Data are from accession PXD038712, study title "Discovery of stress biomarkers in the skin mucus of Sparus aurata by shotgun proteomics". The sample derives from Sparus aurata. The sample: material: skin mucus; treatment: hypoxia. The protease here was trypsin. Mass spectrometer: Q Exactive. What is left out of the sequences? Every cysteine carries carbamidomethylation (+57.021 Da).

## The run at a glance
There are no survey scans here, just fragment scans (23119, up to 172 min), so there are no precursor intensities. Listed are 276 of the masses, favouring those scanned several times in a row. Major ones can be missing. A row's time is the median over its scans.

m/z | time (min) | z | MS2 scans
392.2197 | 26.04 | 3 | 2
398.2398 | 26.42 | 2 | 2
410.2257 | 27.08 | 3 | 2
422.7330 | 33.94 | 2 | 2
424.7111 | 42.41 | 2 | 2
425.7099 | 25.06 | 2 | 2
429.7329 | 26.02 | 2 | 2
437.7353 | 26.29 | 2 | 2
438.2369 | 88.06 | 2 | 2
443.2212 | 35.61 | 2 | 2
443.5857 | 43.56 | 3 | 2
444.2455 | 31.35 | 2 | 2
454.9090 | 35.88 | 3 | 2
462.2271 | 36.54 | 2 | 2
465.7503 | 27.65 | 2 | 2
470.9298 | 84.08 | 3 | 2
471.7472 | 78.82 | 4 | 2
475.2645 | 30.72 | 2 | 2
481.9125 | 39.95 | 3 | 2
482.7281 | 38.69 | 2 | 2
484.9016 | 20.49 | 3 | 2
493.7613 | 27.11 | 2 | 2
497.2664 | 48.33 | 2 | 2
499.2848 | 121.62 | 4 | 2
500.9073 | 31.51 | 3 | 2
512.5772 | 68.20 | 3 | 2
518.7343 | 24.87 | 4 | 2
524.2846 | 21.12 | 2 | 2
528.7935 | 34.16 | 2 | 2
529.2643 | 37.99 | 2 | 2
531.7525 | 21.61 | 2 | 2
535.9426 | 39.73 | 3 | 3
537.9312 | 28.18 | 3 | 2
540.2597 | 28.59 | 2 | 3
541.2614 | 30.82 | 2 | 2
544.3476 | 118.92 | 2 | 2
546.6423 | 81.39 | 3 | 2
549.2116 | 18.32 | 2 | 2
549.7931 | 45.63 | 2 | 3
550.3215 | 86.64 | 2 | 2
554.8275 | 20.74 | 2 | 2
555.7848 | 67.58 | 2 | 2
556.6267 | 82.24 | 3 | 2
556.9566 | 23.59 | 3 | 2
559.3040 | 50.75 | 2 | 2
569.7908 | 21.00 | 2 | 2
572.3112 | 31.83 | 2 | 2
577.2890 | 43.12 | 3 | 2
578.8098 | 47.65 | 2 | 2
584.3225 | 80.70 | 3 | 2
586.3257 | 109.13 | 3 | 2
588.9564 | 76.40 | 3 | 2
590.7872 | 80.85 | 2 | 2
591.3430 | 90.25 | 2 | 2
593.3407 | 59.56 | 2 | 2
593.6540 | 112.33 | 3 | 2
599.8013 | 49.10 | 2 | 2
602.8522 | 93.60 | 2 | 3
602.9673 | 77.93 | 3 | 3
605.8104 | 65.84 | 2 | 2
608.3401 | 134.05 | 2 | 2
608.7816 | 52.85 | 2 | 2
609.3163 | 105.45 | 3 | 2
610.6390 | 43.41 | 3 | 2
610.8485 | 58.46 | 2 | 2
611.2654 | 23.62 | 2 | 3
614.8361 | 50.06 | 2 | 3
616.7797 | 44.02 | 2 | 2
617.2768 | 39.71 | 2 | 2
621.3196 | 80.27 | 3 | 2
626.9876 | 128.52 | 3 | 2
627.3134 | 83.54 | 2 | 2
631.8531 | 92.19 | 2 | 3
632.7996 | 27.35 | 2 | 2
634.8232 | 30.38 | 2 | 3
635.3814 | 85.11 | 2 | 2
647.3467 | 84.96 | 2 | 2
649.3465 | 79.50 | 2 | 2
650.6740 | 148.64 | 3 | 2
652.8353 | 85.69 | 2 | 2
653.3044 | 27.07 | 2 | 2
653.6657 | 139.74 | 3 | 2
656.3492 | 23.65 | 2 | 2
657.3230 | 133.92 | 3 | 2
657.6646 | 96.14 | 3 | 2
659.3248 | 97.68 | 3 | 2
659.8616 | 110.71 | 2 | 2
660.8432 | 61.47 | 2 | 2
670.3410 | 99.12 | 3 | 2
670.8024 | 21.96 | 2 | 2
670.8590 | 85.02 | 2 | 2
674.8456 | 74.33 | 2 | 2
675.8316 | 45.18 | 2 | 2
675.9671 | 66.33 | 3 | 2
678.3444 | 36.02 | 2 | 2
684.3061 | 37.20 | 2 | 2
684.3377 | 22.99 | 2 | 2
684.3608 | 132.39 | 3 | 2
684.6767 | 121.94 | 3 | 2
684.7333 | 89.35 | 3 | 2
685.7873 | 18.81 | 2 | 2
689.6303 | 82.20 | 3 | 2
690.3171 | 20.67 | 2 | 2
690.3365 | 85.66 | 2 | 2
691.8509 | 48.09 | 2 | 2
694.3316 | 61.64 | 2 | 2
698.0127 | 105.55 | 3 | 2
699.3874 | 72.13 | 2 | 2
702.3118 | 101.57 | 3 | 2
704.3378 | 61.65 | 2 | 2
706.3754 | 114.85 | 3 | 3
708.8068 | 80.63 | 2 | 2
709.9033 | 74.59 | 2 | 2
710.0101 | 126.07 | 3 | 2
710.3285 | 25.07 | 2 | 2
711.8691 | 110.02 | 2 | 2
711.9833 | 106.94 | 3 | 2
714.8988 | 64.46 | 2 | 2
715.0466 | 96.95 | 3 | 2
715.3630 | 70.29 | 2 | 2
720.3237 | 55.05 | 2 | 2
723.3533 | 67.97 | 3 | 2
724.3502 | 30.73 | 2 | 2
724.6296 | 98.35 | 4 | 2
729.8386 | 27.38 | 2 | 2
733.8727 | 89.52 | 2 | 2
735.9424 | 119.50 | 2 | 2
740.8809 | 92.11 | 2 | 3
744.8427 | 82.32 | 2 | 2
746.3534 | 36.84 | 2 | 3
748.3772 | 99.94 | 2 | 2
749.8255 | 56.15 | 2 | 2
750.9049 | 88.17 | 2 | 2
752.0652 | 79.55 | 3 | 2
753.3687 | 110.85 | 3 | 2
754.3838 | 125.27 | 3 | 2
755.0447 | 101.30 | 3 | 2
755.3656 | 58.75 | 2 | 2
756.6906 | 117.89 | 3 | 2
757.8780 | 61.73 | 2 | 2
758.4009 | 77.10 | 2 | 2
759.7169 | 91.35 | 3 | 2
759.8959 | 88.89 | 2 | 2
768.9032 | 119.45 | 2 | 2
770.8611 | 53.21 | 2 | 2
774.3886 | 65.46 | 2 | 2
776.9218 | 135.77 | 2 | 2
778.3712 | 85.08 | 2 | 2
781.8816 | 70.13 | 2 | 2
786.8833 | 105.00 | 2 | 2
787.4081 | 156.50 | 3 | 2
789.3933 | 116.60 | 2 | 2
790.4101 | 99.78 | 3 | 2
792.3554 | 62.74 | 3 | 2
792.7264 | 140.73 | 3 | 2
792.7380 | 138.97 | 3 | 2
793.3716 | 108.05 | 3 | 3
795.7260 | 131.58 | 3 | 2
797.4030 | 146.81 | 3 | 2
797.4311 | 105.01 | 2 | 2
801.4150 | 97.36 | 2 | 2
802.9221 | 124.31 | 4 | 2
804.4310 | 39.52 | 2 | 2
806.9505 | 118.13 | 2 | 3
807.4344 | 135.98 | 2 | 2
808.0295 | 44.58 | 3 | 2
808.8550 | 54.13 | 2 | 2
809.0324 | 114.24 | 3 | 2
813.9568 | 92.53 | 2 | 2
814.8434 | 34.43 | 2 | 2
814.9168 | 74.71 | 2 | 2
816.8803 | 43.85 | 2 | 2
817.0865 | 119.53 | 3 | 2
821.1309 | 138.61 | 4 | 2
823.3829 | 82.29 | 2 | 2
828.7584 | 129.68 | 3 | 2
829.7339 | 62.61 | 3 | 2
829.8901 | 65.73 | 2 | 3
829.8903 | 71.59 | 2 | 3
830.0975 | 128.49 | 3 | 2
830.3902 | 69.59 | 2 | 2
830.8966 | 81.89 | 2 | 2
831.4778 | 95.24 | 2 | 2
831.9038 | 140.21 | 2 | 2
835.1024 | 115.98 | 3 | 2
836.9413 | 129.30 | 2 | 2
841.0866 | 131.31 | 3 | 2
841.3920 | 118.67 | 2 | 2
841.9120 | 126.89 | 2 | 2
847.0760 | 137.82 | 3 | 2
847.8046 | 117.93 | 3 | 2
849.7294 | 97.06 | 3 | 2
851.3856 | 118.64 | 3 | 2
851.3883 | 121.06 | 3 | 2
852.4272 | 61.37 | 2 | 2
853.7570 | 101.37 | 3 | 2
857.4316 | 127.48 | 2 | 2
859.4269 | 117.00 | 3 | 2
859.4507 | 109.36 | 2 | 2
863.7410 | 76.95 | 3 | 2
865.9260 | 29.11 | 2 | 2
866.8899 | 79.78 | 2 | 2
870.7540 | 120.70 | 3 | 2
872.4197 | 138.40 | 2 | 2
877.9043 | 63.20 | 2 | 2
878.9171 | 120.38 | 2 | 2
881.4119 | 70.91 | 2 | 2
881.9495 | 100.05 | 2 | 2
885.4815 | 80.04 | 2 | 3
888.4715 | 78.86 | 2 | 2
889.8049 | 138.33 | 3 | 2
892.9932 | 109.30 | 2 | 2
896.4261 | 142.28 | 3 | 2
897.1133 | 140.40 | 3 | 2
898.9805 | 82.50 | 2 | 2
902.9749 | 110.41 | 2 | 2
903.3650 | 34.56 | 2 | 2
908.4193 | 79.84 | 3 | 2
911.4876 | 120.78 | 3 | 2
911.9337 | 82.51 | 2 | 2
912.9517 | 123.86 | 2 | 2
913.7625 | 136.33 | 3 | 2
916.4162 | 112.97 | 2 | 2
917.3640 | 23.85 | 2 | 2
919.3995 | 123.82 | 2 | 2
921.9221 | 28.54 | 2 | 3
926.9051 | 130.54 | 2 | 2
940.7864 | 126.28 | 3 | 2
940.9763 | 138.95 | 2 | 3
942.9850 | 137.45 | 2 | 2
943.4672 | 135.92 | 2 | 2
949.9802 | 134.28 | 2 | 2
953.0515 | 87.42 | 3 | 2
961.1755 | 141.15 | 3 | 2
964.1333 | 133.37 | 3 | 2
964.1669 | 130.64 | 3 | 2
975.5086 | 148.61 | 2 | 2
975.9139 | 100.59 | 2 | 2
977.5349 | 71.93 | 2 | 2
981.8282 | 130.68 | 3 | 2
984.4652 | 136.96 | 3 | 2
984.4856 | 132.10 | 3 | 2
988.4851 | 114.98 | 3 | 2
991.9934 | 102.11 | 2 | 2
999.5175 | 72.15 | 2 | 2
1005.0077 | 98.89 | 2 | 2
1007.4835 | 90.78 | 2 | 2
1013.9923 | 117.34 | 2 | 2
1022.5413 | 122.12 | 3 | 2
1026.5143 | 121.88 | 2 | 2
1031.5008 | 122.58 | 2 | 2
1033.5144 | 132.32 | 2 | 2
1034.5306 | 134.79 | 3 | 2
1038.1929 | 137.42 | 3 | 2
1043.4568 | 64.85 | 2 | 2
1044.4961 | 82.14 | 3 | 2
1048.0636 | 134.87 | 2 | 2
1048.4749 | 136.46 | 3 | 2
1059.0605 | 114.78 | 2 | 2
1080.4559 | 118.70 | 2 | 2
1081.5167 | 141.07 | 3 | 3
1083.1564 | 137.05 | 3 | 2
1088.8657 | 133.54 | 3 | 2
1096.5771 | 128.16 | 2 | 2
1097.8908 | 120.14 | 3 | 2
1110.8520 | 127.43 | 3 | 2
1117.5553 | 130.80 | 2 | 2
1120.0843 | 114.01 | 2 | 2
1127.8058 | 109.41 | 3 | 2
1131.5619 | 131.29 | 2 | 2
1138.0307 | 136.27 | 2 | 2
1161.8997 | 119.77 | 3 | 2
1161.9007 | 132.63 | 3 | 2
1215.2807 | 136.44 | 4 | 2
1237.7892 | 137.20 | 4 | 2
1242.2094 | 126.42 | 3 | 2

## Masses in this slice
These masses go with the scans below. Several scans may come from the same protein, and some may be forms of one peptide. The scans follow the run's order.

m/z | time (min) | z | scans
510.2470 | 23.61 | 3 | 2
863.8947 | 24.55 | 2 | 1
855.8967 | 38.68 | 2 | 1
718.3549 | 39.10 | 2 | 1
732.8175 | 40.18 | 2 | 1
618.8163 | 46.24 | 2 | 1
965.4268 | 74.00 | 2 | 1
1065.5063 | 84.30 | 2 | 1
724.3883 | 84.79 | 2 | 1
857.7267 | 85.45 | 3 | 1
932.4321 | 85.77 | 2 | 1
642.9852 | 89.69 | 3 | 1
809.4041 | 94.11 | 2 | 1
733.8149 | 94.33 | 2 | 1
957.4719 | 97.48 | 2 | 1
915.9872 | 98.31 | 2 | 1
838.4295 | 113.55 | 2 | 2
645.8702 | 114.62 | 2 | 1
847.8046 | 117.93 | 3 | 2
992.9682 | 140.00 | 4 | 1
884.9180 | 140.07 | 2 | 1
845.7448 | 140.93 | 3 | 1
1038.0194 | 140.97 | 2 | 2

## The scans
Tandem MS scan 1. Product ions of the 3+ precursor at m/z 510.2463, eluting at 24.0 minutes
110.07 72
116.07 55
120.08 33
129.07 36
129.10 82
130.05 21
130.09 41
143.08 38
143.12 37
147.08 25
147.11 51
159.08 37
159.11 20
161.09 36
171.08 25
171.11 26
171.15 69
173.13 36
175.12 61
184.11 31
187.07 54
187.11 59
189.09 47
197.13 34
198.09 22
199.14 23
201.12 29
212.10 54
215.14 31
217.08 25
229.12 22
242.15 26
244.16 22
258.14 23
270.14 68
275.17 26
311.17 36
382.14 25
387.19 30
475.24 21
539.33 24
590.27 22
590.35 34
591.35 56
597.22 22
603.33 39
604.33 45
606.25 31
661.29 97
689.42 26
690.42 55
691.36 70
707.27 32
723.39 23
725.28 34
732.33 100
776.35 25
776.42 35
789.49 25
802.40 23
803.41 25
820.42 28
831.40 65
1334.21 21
ID: DEHQSQISSLQEK (99%)
From: CAP-Gly domain containing linker protein 1 (CLIP1, A0A671VVG4)
Peak labels: {"y1-H2O": 129.10, "H immonium": 110.07, "y6": 691.36, "y1": 147.11, "y5": 604.33, "y1-NH3": 130.09, "b6": 725.28, "b6-H2O": 707.27, "y3-NH3": 387.19, "a2": 217.08, "b3": 382.14, "y2-H2O": 258.14, "b5": 597.22}

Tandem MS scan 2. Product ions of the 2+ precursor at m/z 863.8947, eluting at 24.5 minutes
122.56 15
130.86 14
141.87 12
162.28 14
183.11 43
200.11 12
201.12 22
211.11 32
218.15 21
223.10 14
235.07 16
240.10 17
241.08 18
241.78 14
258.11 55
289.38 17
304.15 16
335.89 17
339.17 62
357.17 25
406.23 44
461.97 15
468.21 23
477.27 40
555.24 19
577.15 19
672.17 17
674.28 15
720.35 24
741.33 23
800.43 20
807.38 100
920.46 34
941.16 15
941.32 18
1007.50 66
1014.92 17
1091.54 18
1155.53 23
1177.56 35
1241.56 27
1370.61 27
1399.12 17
ID: EVQESM[Oxidation]SISNEASTAK (90%); EQVESM[Oxidation]SISNEASTAK (5%)
From: F-actin-capping protein subunit alpha (CAPZA2, A0A671V8Q1)
Peak labels (first sequence): {"y8": 807.38, "y10": 1007.50, "b3-H2O": 339.17, "int QE": 258.11, "y4": 406.23, "y5": 477.27, "y12-CH4SO": 1177.56, "y9": 920.46, "b2-H2O": 211.11, "y12": 1241.56, "y13": 1370.61, "b3": 357.17, "y7": 720.35, "b4-H2O": 468.21, "a2": 201.12, "y2": 218.15, "b5-H2O": 555.24, "int QE-H2O": 240.10, "int SM[Oxidation]": 235.07}

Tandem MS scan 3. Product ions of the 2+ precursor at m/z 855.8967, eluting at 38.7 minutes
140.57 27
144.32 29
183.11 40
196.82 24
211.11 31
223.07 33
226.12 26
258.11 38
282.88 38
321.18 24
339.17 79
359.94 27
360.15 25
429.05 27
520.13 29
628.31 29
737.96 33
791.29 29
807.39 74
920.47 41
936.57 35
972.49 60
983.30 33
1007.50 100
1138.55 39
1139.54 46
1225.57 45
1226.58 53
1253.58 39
Against scan 2, the neutral mass is about 16.00 Da lighter. Recurring here: scan 2's y8, y9 and y10. Moved by the same mass: that scan's y12 to 1225.57.
ID: EVQESMSISNEASTAK (90%)
From: F-actin-capping protein subunit alpha (CAPZA2, A0A671V8Q1)
Peak labels: {"y10": 1007.50, "b3-H2O": 339.17, "y8": 807.39, "y12 13C": 1226.58, "y12": 1225.57, "y9": 920.47, "y11": 1138.55, "b2-H2O": 211.11}

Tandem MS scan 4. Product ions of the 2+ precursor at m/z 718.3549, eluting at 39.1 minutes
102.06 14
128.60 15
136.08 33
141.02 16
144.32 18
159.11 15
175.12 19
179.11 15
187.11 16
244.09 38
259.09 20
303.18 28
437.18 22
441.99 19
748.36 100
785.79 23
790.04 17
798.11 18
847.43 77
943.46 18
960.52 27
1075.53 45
ID: SSSVDLVTQTDQR (99%)
From: Inositol-1-monophosphatase (IMPA1, A0A671Z4X4)
Peak labels: {"y6": 748.36, "y7": 847.43, "y9": 1075.53, "b3-H2O": 244.09, "y2": 303.18, "y8": 960.52, "y1": 175.12, "int SV": 187.11, "int SV-CO": 159.11}

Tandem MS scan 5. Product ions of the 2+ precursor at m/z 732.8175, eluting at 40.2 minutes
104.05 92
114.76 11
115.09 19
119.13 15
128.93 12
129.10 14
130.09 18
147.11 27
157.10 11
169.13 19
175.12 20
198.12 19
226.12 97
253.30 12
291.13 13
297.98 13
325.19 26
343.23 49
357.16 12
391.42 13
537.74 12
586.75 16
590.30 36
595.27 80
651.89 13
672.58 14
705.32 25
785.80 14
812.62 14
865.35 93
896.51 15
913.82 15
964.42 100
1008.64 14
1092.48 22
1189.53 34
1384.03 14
ID: SGMPQVCDSCPVK (99%)
From: Si:ch211-210b2.2 (LOC115569421, A0A671TIB5)
Peak labels: {"y8": 964.42, "int PQ": 226.12, "y7": 865.35, "M immonium": 104.05, "y10(2+)": 595.27, "y3": 343.23, "y5": 590.30, "y10": 1189.53, "y1": 147.11, "int PQV": 325.19, "y6": 705.32, "y9": 1092.48, "int PQ-CO": 198.12, "y1-NH3": 130.09, "y10-NH3(2+)": 586.75, "y1-H2O": 129.10, "y9-H2O(2+)": 537.74, "int MPQ": 357.16}

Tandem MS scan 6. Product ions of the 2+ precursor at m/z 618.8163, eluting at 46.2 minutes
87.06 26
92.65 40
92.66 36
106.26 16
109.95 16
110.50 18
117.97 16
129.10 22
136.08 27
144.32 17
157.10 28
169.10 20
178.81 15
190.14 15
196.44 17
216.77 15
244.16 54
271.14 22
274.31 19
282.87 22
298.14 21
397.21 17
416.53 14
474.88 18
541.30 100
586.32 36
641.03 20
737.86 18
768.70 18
ID: VGNYYVPAEPK (90%)
From: Large ribosomal subunit protein uL30 (RPL7, A0A671XS97)
Peak labels: {"y5": 541.30, "y2": 244.16, "b2": 157.10, "Y immonium": 136.08, "N immonium": 87.06, "b3": 271.14, "a2": 129.10, "int PAE": 298.14, "int VPAE": 397.21}

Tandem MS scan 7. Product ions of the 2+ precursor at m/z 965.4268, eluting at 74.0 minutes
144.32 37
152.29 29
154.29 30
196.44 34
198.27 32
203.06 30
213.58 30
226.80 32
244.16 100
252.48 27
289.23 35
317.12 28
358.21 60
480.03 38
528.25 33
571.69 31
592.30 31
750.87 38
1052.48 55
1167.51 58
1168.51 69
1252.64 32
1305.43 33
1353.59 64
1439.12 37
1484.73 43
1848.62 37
ID: ISQM[Oxidation]TWDSNFCSVNPK (90%)
From: Coronin (coro1a, A0A671Y936)
Peak labels: {"y2": 244.16, "y10 13C": 1168.51, "y11": 1353.59, "y3": 358.21, "y10": 1167.51, "y9": 1052.48}

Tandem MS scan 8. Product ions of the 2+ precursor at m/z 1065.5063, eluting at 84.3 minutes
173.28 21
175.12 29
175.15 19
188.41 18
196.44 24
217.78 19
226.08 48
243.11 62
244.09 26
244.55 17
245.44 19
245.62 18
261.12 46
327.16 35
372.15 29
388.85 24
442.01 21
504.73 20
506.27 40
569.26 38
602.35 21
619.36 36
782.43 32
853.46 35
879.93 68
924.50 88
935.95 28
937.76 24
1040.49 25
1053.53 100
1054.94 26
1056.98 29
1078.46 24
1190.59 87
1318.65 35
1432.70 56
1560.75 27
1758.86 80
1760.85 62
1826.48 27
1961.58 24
ID: [Acetyl]-SNQPTQNQHEAAYLSLMR (99%)
From: Si:ch211-210b2.2 (LOC115569421, A0A671TIB5)
Peak labels: {"y9": 1053.53, "y8": 924.50, "y10": 1190.59, "y15": 1758.86, "y15(2+)": 879.93, "int NQ": 243.11, "y12": 1432.70, "b2-H2O": 226.08, "y4": 506.27, "int PTQNQ": 569.26, "y5": 619.36, "y7": 853.46, "int QPT": 327.16, "y11": 1318.65, "y6": 782.43, "p-NH3(2+)": 1056.98, "y1": 175.12, "b3": 372.15, "y13": 1560.75, "b2": 244.09}

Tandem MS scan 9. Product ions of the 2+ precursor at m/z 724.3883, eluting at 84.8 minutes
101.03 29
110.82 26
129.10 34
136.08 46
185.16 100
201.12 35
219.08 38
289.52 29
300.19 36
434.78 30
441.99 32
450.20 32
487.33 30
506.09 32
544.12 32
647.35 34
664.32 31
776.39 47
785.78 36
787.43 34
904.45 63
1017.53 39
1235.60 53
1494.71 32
ID: VISMLQECGALVK (99%)
From: Isoleucine--tRNA ligase, mitochondrial (IARS2, A0A671VXN5)
Peak labels: {"a2": 185.16, "y8": 904.45, "y11": 1235.60, "y7": 776.39, "y9": 1017.53, "int SM": 219.08, "b3": 300.19, "int IS": 201.12, "y1-H2O": 129.10, "y6": 647.35, "y5": 487.33}

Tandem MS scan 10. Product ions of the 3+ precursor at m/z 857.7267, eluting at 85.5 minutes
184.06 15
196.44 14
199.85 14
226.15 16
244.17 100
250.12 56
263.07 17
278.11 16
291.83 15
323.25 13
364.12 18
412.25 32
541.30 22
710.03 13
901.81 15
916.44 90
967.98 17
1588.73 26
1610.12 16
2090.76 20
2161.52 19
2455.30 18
ID: NYTDM[Oxidation]VPLGTYPDERFDEPAPK (60%)
From: Uncharacterized protein (LOC115573999, A0A671WVG5), if the peptide is right
Peak labels: {"y2": 244.17, "y16(2+)": 916.44, "a2": 250.12, "y4": 412.25, "y5": 541.30, "int TDM[Oxidation]": 364.12, "int DM[Oxidation]": 263.07, "b2": 278.11, "y2-H2O": 226.15}

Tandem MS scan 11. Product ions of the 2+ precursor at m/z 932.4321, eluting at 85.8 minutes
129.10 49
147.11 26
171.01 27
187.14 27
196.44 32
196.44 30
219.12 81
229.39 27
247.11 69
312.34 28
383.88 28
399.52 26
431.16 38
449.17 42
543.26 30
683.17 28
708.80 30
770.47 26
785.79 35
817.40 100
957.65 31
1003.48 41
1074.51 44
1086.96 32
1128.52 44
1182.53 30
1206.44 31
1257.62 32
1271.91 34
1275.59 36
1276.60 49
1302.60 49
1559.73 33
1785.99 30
ID: M[Oxidation]VSDINNAWGNLEGAEK (90%)
From: Actinin, alpha 1 (ACTN1, A0A671YEA6)
Peak labels: {"y8": 817.40, "a2": 219.12, "b2": 247.11, "y1-H2O": 129.10, "y12": 1302.60, "y10": 1074.51, "b4": 449.17, "y9": 1003.48, "b4-H2O": 431.16, "y1": 147.11}

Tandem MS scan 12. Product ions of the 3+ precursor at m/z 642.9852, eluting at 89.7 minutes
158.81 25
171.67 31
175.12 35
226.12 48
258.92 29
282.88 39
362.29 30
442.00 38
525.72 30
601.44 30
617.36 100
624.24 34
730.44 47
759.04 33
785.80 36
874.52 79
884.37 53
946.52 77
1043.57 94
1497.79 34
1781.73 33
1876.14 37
ID: GSDHSASLEPSELTELVR (90%)
From: N-acetylneuraminate-9-phosphate synthase (NANS, A0A671UX62)
Peak labels: {"y5": 617.36, "y9": 1043.57, "y8": 946.52, "b9": 884.37, "y6": 730.44, "y1": 175.12, "b7-H2O": 624.24, "b11-H2O(2+)": 525.72}

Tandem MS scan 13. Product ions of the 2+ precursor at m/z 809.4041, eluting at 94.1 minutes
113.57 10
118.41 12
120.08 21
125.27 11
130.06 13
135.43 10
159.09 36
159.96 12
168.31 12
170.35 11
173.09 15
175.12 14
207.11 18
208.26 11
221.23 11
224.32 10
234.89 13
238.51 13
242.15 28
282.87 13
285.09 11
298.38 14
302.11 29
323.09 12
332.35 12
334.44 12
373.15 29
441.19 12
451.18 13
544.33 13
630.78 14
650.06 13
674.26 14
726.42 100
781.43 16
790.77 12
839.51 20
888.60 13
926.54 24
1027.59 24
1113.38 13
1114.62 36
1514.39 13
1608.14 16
ID: WDAMSTSIPQVVQR (99%)
From: Dynactin 2 (p50) (DCTN2, A0A671Y654)
Peak labels: {"y6": 726.42, "y10": 1114.62, "W immonium": 159.09, "b2": 302.11, "b3": 373.15, "y8": 926.54, "y9": 1027.59, "y7": 839.51, "b6-H2O": 674.26, "y1": 175.12}

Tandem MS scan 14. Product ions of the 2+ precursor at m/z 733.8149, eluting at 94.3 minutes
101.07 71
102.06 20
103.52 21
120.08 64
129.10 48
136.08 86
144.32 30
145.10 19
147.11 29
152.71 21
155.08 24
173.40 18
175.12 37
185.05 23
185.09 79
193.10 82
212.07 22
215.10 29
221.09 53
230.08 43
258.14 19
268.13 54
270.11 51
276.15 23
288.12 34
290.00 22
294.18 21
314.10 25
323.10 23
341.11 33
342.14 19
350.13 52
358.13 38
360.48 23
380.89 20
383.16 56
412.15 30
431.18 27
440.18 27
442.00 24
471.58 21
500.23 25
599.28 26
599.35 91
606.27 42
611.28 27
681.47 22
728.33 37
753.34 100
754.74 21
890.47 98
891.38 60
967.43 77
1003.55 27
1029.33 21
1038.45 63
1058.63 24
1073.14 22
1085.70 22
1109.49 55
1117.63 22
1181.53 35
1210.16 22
ID: DNQAFYEMSSFK (99%)
From: Phosphoinositide phospholipase C (PLCD1, A0A671XDQ2)
Peak labels: {"Y immonium": 136.08, "Q immonium": 101.07, "F immonium": 120.08, "y8": 1038.45, "y7": 891.38, "y9": 1109.49, "y1-H2O": 129.10, "b2": 230.08, "b3": 358.13, "y6": 728.33, "b3-NH3": 341.11, "b4-NH3": 412.15, "y1": 147.11, "int FYE": 440.18, "y5": 599.28, "b2-H2O": 212.07, "y2": 294.18, "E immonium": 102.06}

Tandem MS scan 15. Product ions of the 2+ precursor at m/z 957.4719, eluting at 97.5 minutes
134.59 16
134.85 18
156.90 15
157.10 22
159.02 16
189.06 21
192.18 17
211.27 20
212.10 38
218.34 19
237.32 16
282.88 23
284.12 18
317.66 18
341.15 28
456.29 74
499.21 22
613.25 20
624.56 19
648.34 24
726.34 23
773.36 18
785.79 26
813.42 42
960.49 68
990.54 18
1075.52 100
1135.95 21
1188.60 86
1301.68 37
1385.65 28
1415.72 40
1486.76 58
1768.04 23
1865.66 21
ID: SPNEANLIDFNNEPLAR (99%)
From: Protein transport protein sec16 (SEC16A, A0A671XI42)
Peak labels: {"y9": 1075.52, "y10": 1188.60, "y4": 456.29, "y8": 960.49, "y13": 1486.76, "y7": 813.42, "y12": 1415.72, "int PN": 212.10, "y11": 1301.68, "int PNE": 341.15, "b7": 726.34, "a2": 157.10, "b5": 499.21, "b6": 613.25}

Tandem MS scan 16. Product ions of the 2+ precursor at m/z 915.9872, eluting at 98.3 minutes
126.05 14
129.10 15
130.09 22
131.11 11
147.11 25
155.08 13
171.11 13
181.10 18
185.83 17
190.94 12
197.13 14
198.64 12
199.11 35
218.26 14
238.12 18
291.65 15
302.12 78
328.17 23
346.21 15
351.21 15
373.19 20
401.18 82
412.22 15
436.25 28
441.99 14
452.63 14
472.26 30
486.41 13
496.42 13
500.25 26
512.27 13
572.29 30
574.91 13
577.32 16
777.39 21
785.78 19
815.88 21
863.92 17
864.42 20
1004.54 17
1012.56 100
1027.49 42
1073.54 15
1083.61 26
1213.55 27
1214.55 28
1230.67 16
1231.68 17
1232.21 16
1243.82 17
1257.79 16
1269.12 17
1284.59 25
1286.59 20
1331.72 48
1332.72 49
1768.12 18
ID: PGM[Oxidation]VVTFAPPQLTTEVK (85%); P[Oxidation]GMVVTFAPPQLTTEVK (15%)
From: Elongation factor 1-alpha (LOC115578802, A0A671YVJ2)
Peak labels (first sequence): {"y9": 1012.56, "b4": 401.18, "b3": 302.12, "y12 13C": 1332.72, "y12": 1331.72, "a5": 472.26, "b5-CH4SO": 436.25, "y10": 1083.61, "b5": 500.25, "y1": 147.11, "y1-NH3": 130.09, "a4": 373.19, "b3-CH4SO": 238.12, "y11 13C": 1231.68, "y5": 577.32, "y11": 1230.67, "y1-H2O": 129.10, "b2": 155.08}

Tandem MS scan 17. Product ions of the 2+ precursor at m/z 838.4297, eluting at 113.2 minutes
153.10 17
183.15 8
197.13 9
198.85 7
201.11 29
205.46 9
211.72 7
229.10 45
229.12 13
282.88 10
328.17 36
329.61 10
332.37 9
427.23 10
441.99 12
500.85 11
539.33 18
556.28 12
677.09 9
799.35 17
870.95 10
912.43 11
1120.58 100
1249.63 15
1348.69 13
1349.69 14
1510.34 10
ID: PMVVEPFSSYPPLGR (90%)
From: Elongation factor 1-alpha (LOC115578802, A0A671YVJ2)
Peak labels: {"y10": 1120.58, "b2": 229.10, "b3": 328.17, "a2": 201.11, "y5": 539.33, "y11": 1249.63, "y12 13C": 1349.69, "y12": 1348.69, "int VE": 229.12, "b5": 556.28, "b4": 427.23}

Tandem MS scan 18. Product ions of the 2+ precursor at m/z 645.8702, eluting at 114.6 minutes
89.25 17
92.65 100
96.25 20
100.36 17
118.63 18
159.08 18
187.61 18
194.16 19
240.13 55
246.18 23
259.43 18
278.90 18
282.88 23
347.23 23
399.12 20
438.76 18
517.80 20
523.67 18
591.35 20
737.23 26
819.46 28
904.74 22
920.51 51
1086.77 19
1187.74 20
ID: GTVLTLDMLTVK (99%)
From: N-acetylneuraminate-9-phosphate synthase (NANS, A0A671UX62)
Peak labels: {"b3-H2O": 240.13, "y8": 920.51, "y7": 819.46, "y2": 246.18, "y3": 347.23, "y5": 591.35, "b2": 159.08}

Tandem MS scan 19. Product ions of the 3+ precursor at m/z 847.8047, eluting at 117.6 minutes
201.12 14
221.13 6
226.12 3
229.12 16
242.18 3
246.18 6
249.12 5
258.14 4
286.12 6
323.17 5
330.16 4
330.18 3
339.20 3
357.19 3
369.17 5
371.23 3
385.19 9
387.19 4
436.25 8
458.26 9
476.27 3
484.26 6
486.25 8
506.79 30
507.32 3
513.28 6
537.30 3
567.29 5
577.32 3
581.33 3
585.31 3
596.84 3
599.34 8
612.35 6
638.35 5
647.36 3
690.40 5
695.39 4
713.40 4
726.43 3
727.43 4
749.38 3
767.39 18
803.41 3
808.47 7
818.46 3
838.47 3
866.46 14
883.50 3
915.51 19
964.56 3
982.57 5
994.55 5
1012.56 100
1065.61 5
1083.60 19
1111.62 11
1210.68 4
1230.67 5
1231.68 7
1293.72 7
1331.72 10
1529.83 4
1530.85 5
Compared with scan 16, the neutral mass is about 710.43 Da heavier. Shared peaks include scan 16's y5, y10, y11 and y12. Moved by the same mass: that scan's b4 to 1111.62 (b11 here), b5 to 1210.68 (b12 here).
ID: VETGVLKPGMVVTFAPPQLTTEVK (99%)
From: Elongation factor 1-alpha (LOC115578802, A0A671YVJ2)
Peak labels: {"y8": 915.51, "y10": 1083.60, "b2": 229.12, "a2": 201.12, "b11": 1111.62, "y12": 1331.72, "int PGMV": 385.19, "y8(2+)": 458.26, "b5": 486.25, "b6": 599.34, "int PPQL": 436.25, "y11 13C": 1231.68, "b13-H2O": 1293.72, "int PGM": 286.12, "y2": 246.18, "int PGMVV": 484.26, "int TF-CO": 221.13, "int TF": 249.12, "y11": 1230.67, "y6": 690.40, "b4-H2O": 369.17, "int PPQ": 323.17, "int PPQLTT": 638.35, "b3": 330.16, "b15": 1529.83, "b12": 1210.68, "b4": 387.19, "b7": 727.43, "int TGV": 258.14, "y7": 818.46, "b13-H2O(2+)": 647.36, "int PQ": 226.12, "int TGVL": 371.23, "b6-H2O": 581.33, "y5": 577.32, "int MVV": 330.18, "int PQL": 339.20, "int PPQLT": 537.30, "int LK": 242.18, "y4": 476.27, "int PGMVVT": 585.31, "b12-H2O(2+)": 596.84}

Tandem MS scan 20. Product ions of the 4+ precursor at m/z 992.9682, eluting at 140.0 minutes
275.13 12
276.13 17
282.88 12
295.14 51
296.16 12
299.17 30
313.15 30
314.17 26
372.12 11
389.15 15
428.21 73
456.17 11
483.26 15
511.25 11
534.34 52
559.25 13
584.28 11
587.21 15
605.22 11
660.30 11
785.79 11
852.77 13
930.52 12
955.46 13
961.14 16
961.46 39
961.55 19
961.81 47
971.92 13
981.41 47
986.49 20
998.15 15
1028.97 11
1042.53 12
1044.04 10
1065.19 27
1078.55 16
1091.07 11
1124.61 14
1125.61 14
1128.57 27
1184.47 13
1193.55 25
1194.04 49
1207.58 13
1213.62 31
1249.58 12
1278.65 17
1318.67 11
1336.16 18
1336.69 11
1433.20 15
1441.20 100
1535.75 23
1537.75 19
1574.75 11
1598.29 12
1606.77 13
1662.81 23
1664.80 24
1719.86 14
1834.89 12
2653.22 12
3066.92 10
ID: AVQEMTDPSQPNDEGITALHN[Deamidated]AICGGHYNVVDFLVR (65%); AVQEMTDPSQ[Deamidated]PNDEGITALHNAICGGHYNVVDFLVR (5%); AVQEMTDPSQPNDEGITALHNAICGGHYNVVDFLVR picked at isotope +1 (5%)
From: Protein phosphatase 1, regulatory subunit 13 like (ppp1r13l, A0A671XLK4), if the peptide is right
Peak labels (first sequence): {"b4": 428.21, "y4": 534.34, "int PSQ-H2O": 295.14, "y26(3+)": 961.46, "int PSQ": 313.15, "b3": 299.17, "int VVD": 314.17, "y13": 1535.75, "y17(2+)": 986.49, "y8": 961.55, "y24(2+)": 1336.16, "y23(2+)": 1278.65, "y19(2+)": 1078.55, "y26-NH3(2+)": 1433.20, "int QEM": 389.15, "y9 13C": 1125.61, "y15": 1719.86, "y9": 1124.61, "b5": 559.25, "y23(3+)": 852.77, "y16": 1834.89, "y11": 1318.67, "b6": 660.30, "int PNDE": 456.17}

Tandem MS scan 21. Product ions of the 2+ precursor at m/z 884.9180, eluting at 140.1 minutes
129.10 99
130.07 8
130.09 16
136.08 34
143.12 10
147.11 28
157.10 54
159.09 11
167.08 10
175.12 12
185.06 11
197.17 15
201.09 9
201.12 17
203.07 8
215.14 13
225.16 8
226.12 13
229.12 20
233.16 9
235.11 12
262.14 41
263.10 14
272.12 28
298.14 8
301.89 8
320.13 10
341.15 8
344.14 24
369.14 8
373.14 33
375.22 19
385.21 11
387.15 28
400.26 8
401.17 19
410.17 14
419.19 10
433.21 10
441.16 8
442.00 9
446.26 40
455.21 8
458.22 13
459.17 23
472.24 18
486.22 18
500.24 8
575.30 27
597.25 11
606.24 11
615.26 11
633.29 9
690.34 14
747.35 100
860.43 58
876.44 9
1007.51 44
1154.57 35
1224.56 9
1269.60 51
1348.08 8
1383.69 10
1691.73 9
ID: GVDDLDFFIGDEAIDK (99%)
From: Uncharacterized protein (LOC115576991, A0A671WX96)
Peak labels: {"y7": 747.35, "a2": 129.10, "y8": 860.43, "b2": 157.10, "y11": 1269.60, "y9": 1007.51, "y2": 262.14, "y4": 446.26, "y10": 1154.57, "int GDEA": 373.14, "b3": 272.12, "y1": 147.11, "b4": 387.15, "y5": 575.30, "int DDL": 344.14, "int DDLD": 459.17, "int DL": 229.12, "y3": 375.22, "a5": 472.24, "int DL-CO": 201.12, "y1-NH3": 130.09, "int DF": 263.10, "y6": 690.34, "int DFF": 410.17, "int DF-CO": 235.11, "b6-H2O": 597.25, "b6": 615.26, "int FIGD": 433.21, "int EA": 201.09, "b5": 500.24, "b4-H2O": 369.14}

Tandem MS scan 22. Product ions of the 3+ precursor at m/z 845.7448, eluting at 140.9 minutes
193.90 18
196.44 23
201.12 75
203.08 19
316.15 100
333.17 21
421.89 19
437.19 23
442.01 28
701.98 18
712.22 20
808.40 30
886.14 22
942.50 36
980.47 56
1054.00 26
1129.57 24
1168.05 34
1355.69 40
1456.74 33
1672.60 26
ID: SLDLFN[Deamidated]CEVTNLADYRESIFK (80%)
From: Acidic leucine-rich nuclear phosphoprotein 32 family member (LOC115590221, A0A671UQS4), if the peptide is right
Peak labels: {"b3": 316.15, "b2": 201.12, "y16(2+)": 980.47, "y11": 1355.69, "y7": 942.50, "y19(2+)": 1168.05, "y12": 1456.74, "y17(2+)": 1054.00}

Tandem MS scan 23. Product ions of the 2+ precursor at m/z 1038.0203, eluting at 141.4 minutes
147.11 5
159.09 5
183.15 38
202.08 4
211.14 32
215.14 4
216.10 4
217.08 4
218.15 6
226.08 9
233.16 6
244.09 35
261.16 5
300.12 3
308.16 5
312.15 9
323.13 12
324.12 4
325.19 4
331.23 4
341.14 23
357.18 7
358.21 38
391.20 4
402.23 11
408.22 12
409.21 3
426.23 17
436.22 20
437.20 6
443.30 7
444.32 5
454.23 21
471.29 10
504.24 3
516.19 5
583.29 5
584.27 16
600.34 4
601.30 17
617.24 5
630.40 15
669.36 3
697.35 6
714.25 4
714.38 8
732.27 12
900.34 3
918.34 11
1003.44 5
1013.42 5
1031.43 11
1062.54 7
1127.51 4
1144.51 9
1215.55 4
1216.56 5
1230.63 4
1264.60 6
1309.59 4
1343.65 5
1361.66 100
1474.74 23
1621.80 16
ID: ENPIFLPSDSETDWLLAK (99%)
From: Uncharacterized protein (LOC115573999, A0A671WVG5)
Peak labels: {"y12": 1361.66, "int PIF": 358.21, "int PI-CO": 183.15, "b2": 244.09, "int PI": 211.14, "y13": 1474.74, "b3": 341.14, "b4": 454.23, "b4-H2O": 436.22, "a4": 426.23, "b5": 601.30, "y14": 1621.80, "b5-NH3": 584.27, "y5": 630.40, "b3-H2O": 323.13, "int PIFL": 471.29, "b2-H2O": 226.08, "b6": 714.38, "y9": 1062.54, "y11": 1264.60, "b6-NH3": 697.35, "y2": 218.15, "b4-NH3": 437.20, "int IF-CO": 233.16, "W immonium": 159.09, "y4": 444.32, "b5-H2O": 583.29, "int PSDSE": 516.19, "int PSDSET": 617.24, "int IF": 261.16, "y1": 147.11, "y12-H2O": 1343.65, "int NPI": 325.19, "y3": 331.23, "b3-NH3": 324.12, "int SE": 217.08, "a2": 216.10, "int PSD": 300.12}

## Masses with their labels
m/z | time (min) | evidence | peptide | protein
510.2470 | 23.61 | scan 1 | DEHQSQISSLQEK | CLIP1
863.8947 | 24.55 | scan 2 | EVQESM[Oxidation]SISNEASTAK | CAPZA2
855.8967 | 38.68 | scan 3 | EVQESMSISNEASTAK | CAPZA2
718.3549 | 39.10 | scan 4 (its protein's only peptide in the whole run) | SSSVDLVTQTDQR | IMPA1 (rests on one peptide)
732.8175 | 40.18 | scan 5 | SGMPQVCDSCPVK | Si:ch211-210b2.2 (A0A671TIB5)
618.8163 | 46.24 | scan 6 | VGNYYVPAEPK | RPL7
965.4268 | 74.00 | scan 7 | ISQM[Oxidation]TWDSNFCSVNPK | coro1a
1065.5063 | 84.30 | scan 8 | [Acetyl]-SNQPTQNQHEAAYLSLMR | Si:ch211-210b2.2 (A0A671TIB5)
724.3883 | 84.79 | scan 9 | VISMLQECGALVK | IARS2
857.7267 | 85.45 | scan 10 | NYTDM[Oxidation]VPLGTYPDERFDEPAPK (uncertain) | Uncharacterized protein (A0A671WVG5), if the peptide is right
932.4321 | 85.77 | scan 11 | M[Oxidation]VSDINNAWGNLEGAEK | ACTN1
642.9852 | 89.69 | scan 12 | GSDHSASLEPSELTELVR | NANS
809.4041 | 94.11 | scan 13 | WDAMSTSIPQVVQR | DCTN2
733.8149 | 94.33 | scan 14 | DNQAFYEMSSFK | PLCD1
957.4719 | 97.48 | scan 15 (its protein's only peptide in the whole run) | SPNEANLIDFNNEPLAR | SEC16A (rests on one peptide)
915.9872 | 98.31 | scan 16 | PGM[Oxidation]VVTFAPPQLTTEVK (site uncertain) | Elongation factor 1-alpha (A0A671YVJ2)
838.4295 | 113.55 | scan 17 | PMVVEPFSSYPPLGR | Elongation factor 1-alpha (A0A671YVJ2)
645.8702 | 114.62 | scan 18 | GTVLTLDMLTVK | NANS
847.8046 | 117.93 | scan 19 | VETGVLKPGMVVTFAPPQLTTEVK | Elongation factor 1-alpha (A0A671YVJ2)
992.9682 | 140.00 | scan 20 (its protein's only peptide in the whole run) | AVQEMTDPSQPNDEGITALHN[Deamidated]AICGGHYNVVDFLVR (uncertain) | ppp1r13l, if the peptide is right (rests on one peptide)
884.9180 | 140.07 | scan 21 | GVDDLDFFIGDEAIDK | Uncharacterized protein (A0A671WX96)
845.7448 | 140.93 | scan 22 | SLDLFN[Deamidated]CEVTNLADYRESIFK (uncertain) | Acidic leucine-rich nuclear phosphoprotein 32 family member (A0A671UQS4), if the peptide is right
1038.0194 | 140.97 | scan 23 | ENPIFLPSDSETDWLLAK | Uncharacterized protein (A0A671WVG5)

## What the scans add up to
- Scans 5 and 8: 2 peptides of Si:ch211-210b2.2 (LOC115569421, A0A671TIB5). These scans cover residues 2-19 and 482-494 of its 918 residues.
- Scans 12 and 18: 2 peptides of N-acetylneuraminate-9-phosphate synthase (NANS, A0A671UX62). These scans cover residues 247-264 and 304-315 of its 359 residues.
- Scans 16, 17 and 19: 3 peptides of Elongation factor 1-alpha (LOC115578802, A0A671YVJ2). These scans cover residues 267-290 and 409-423 of its 462 residues.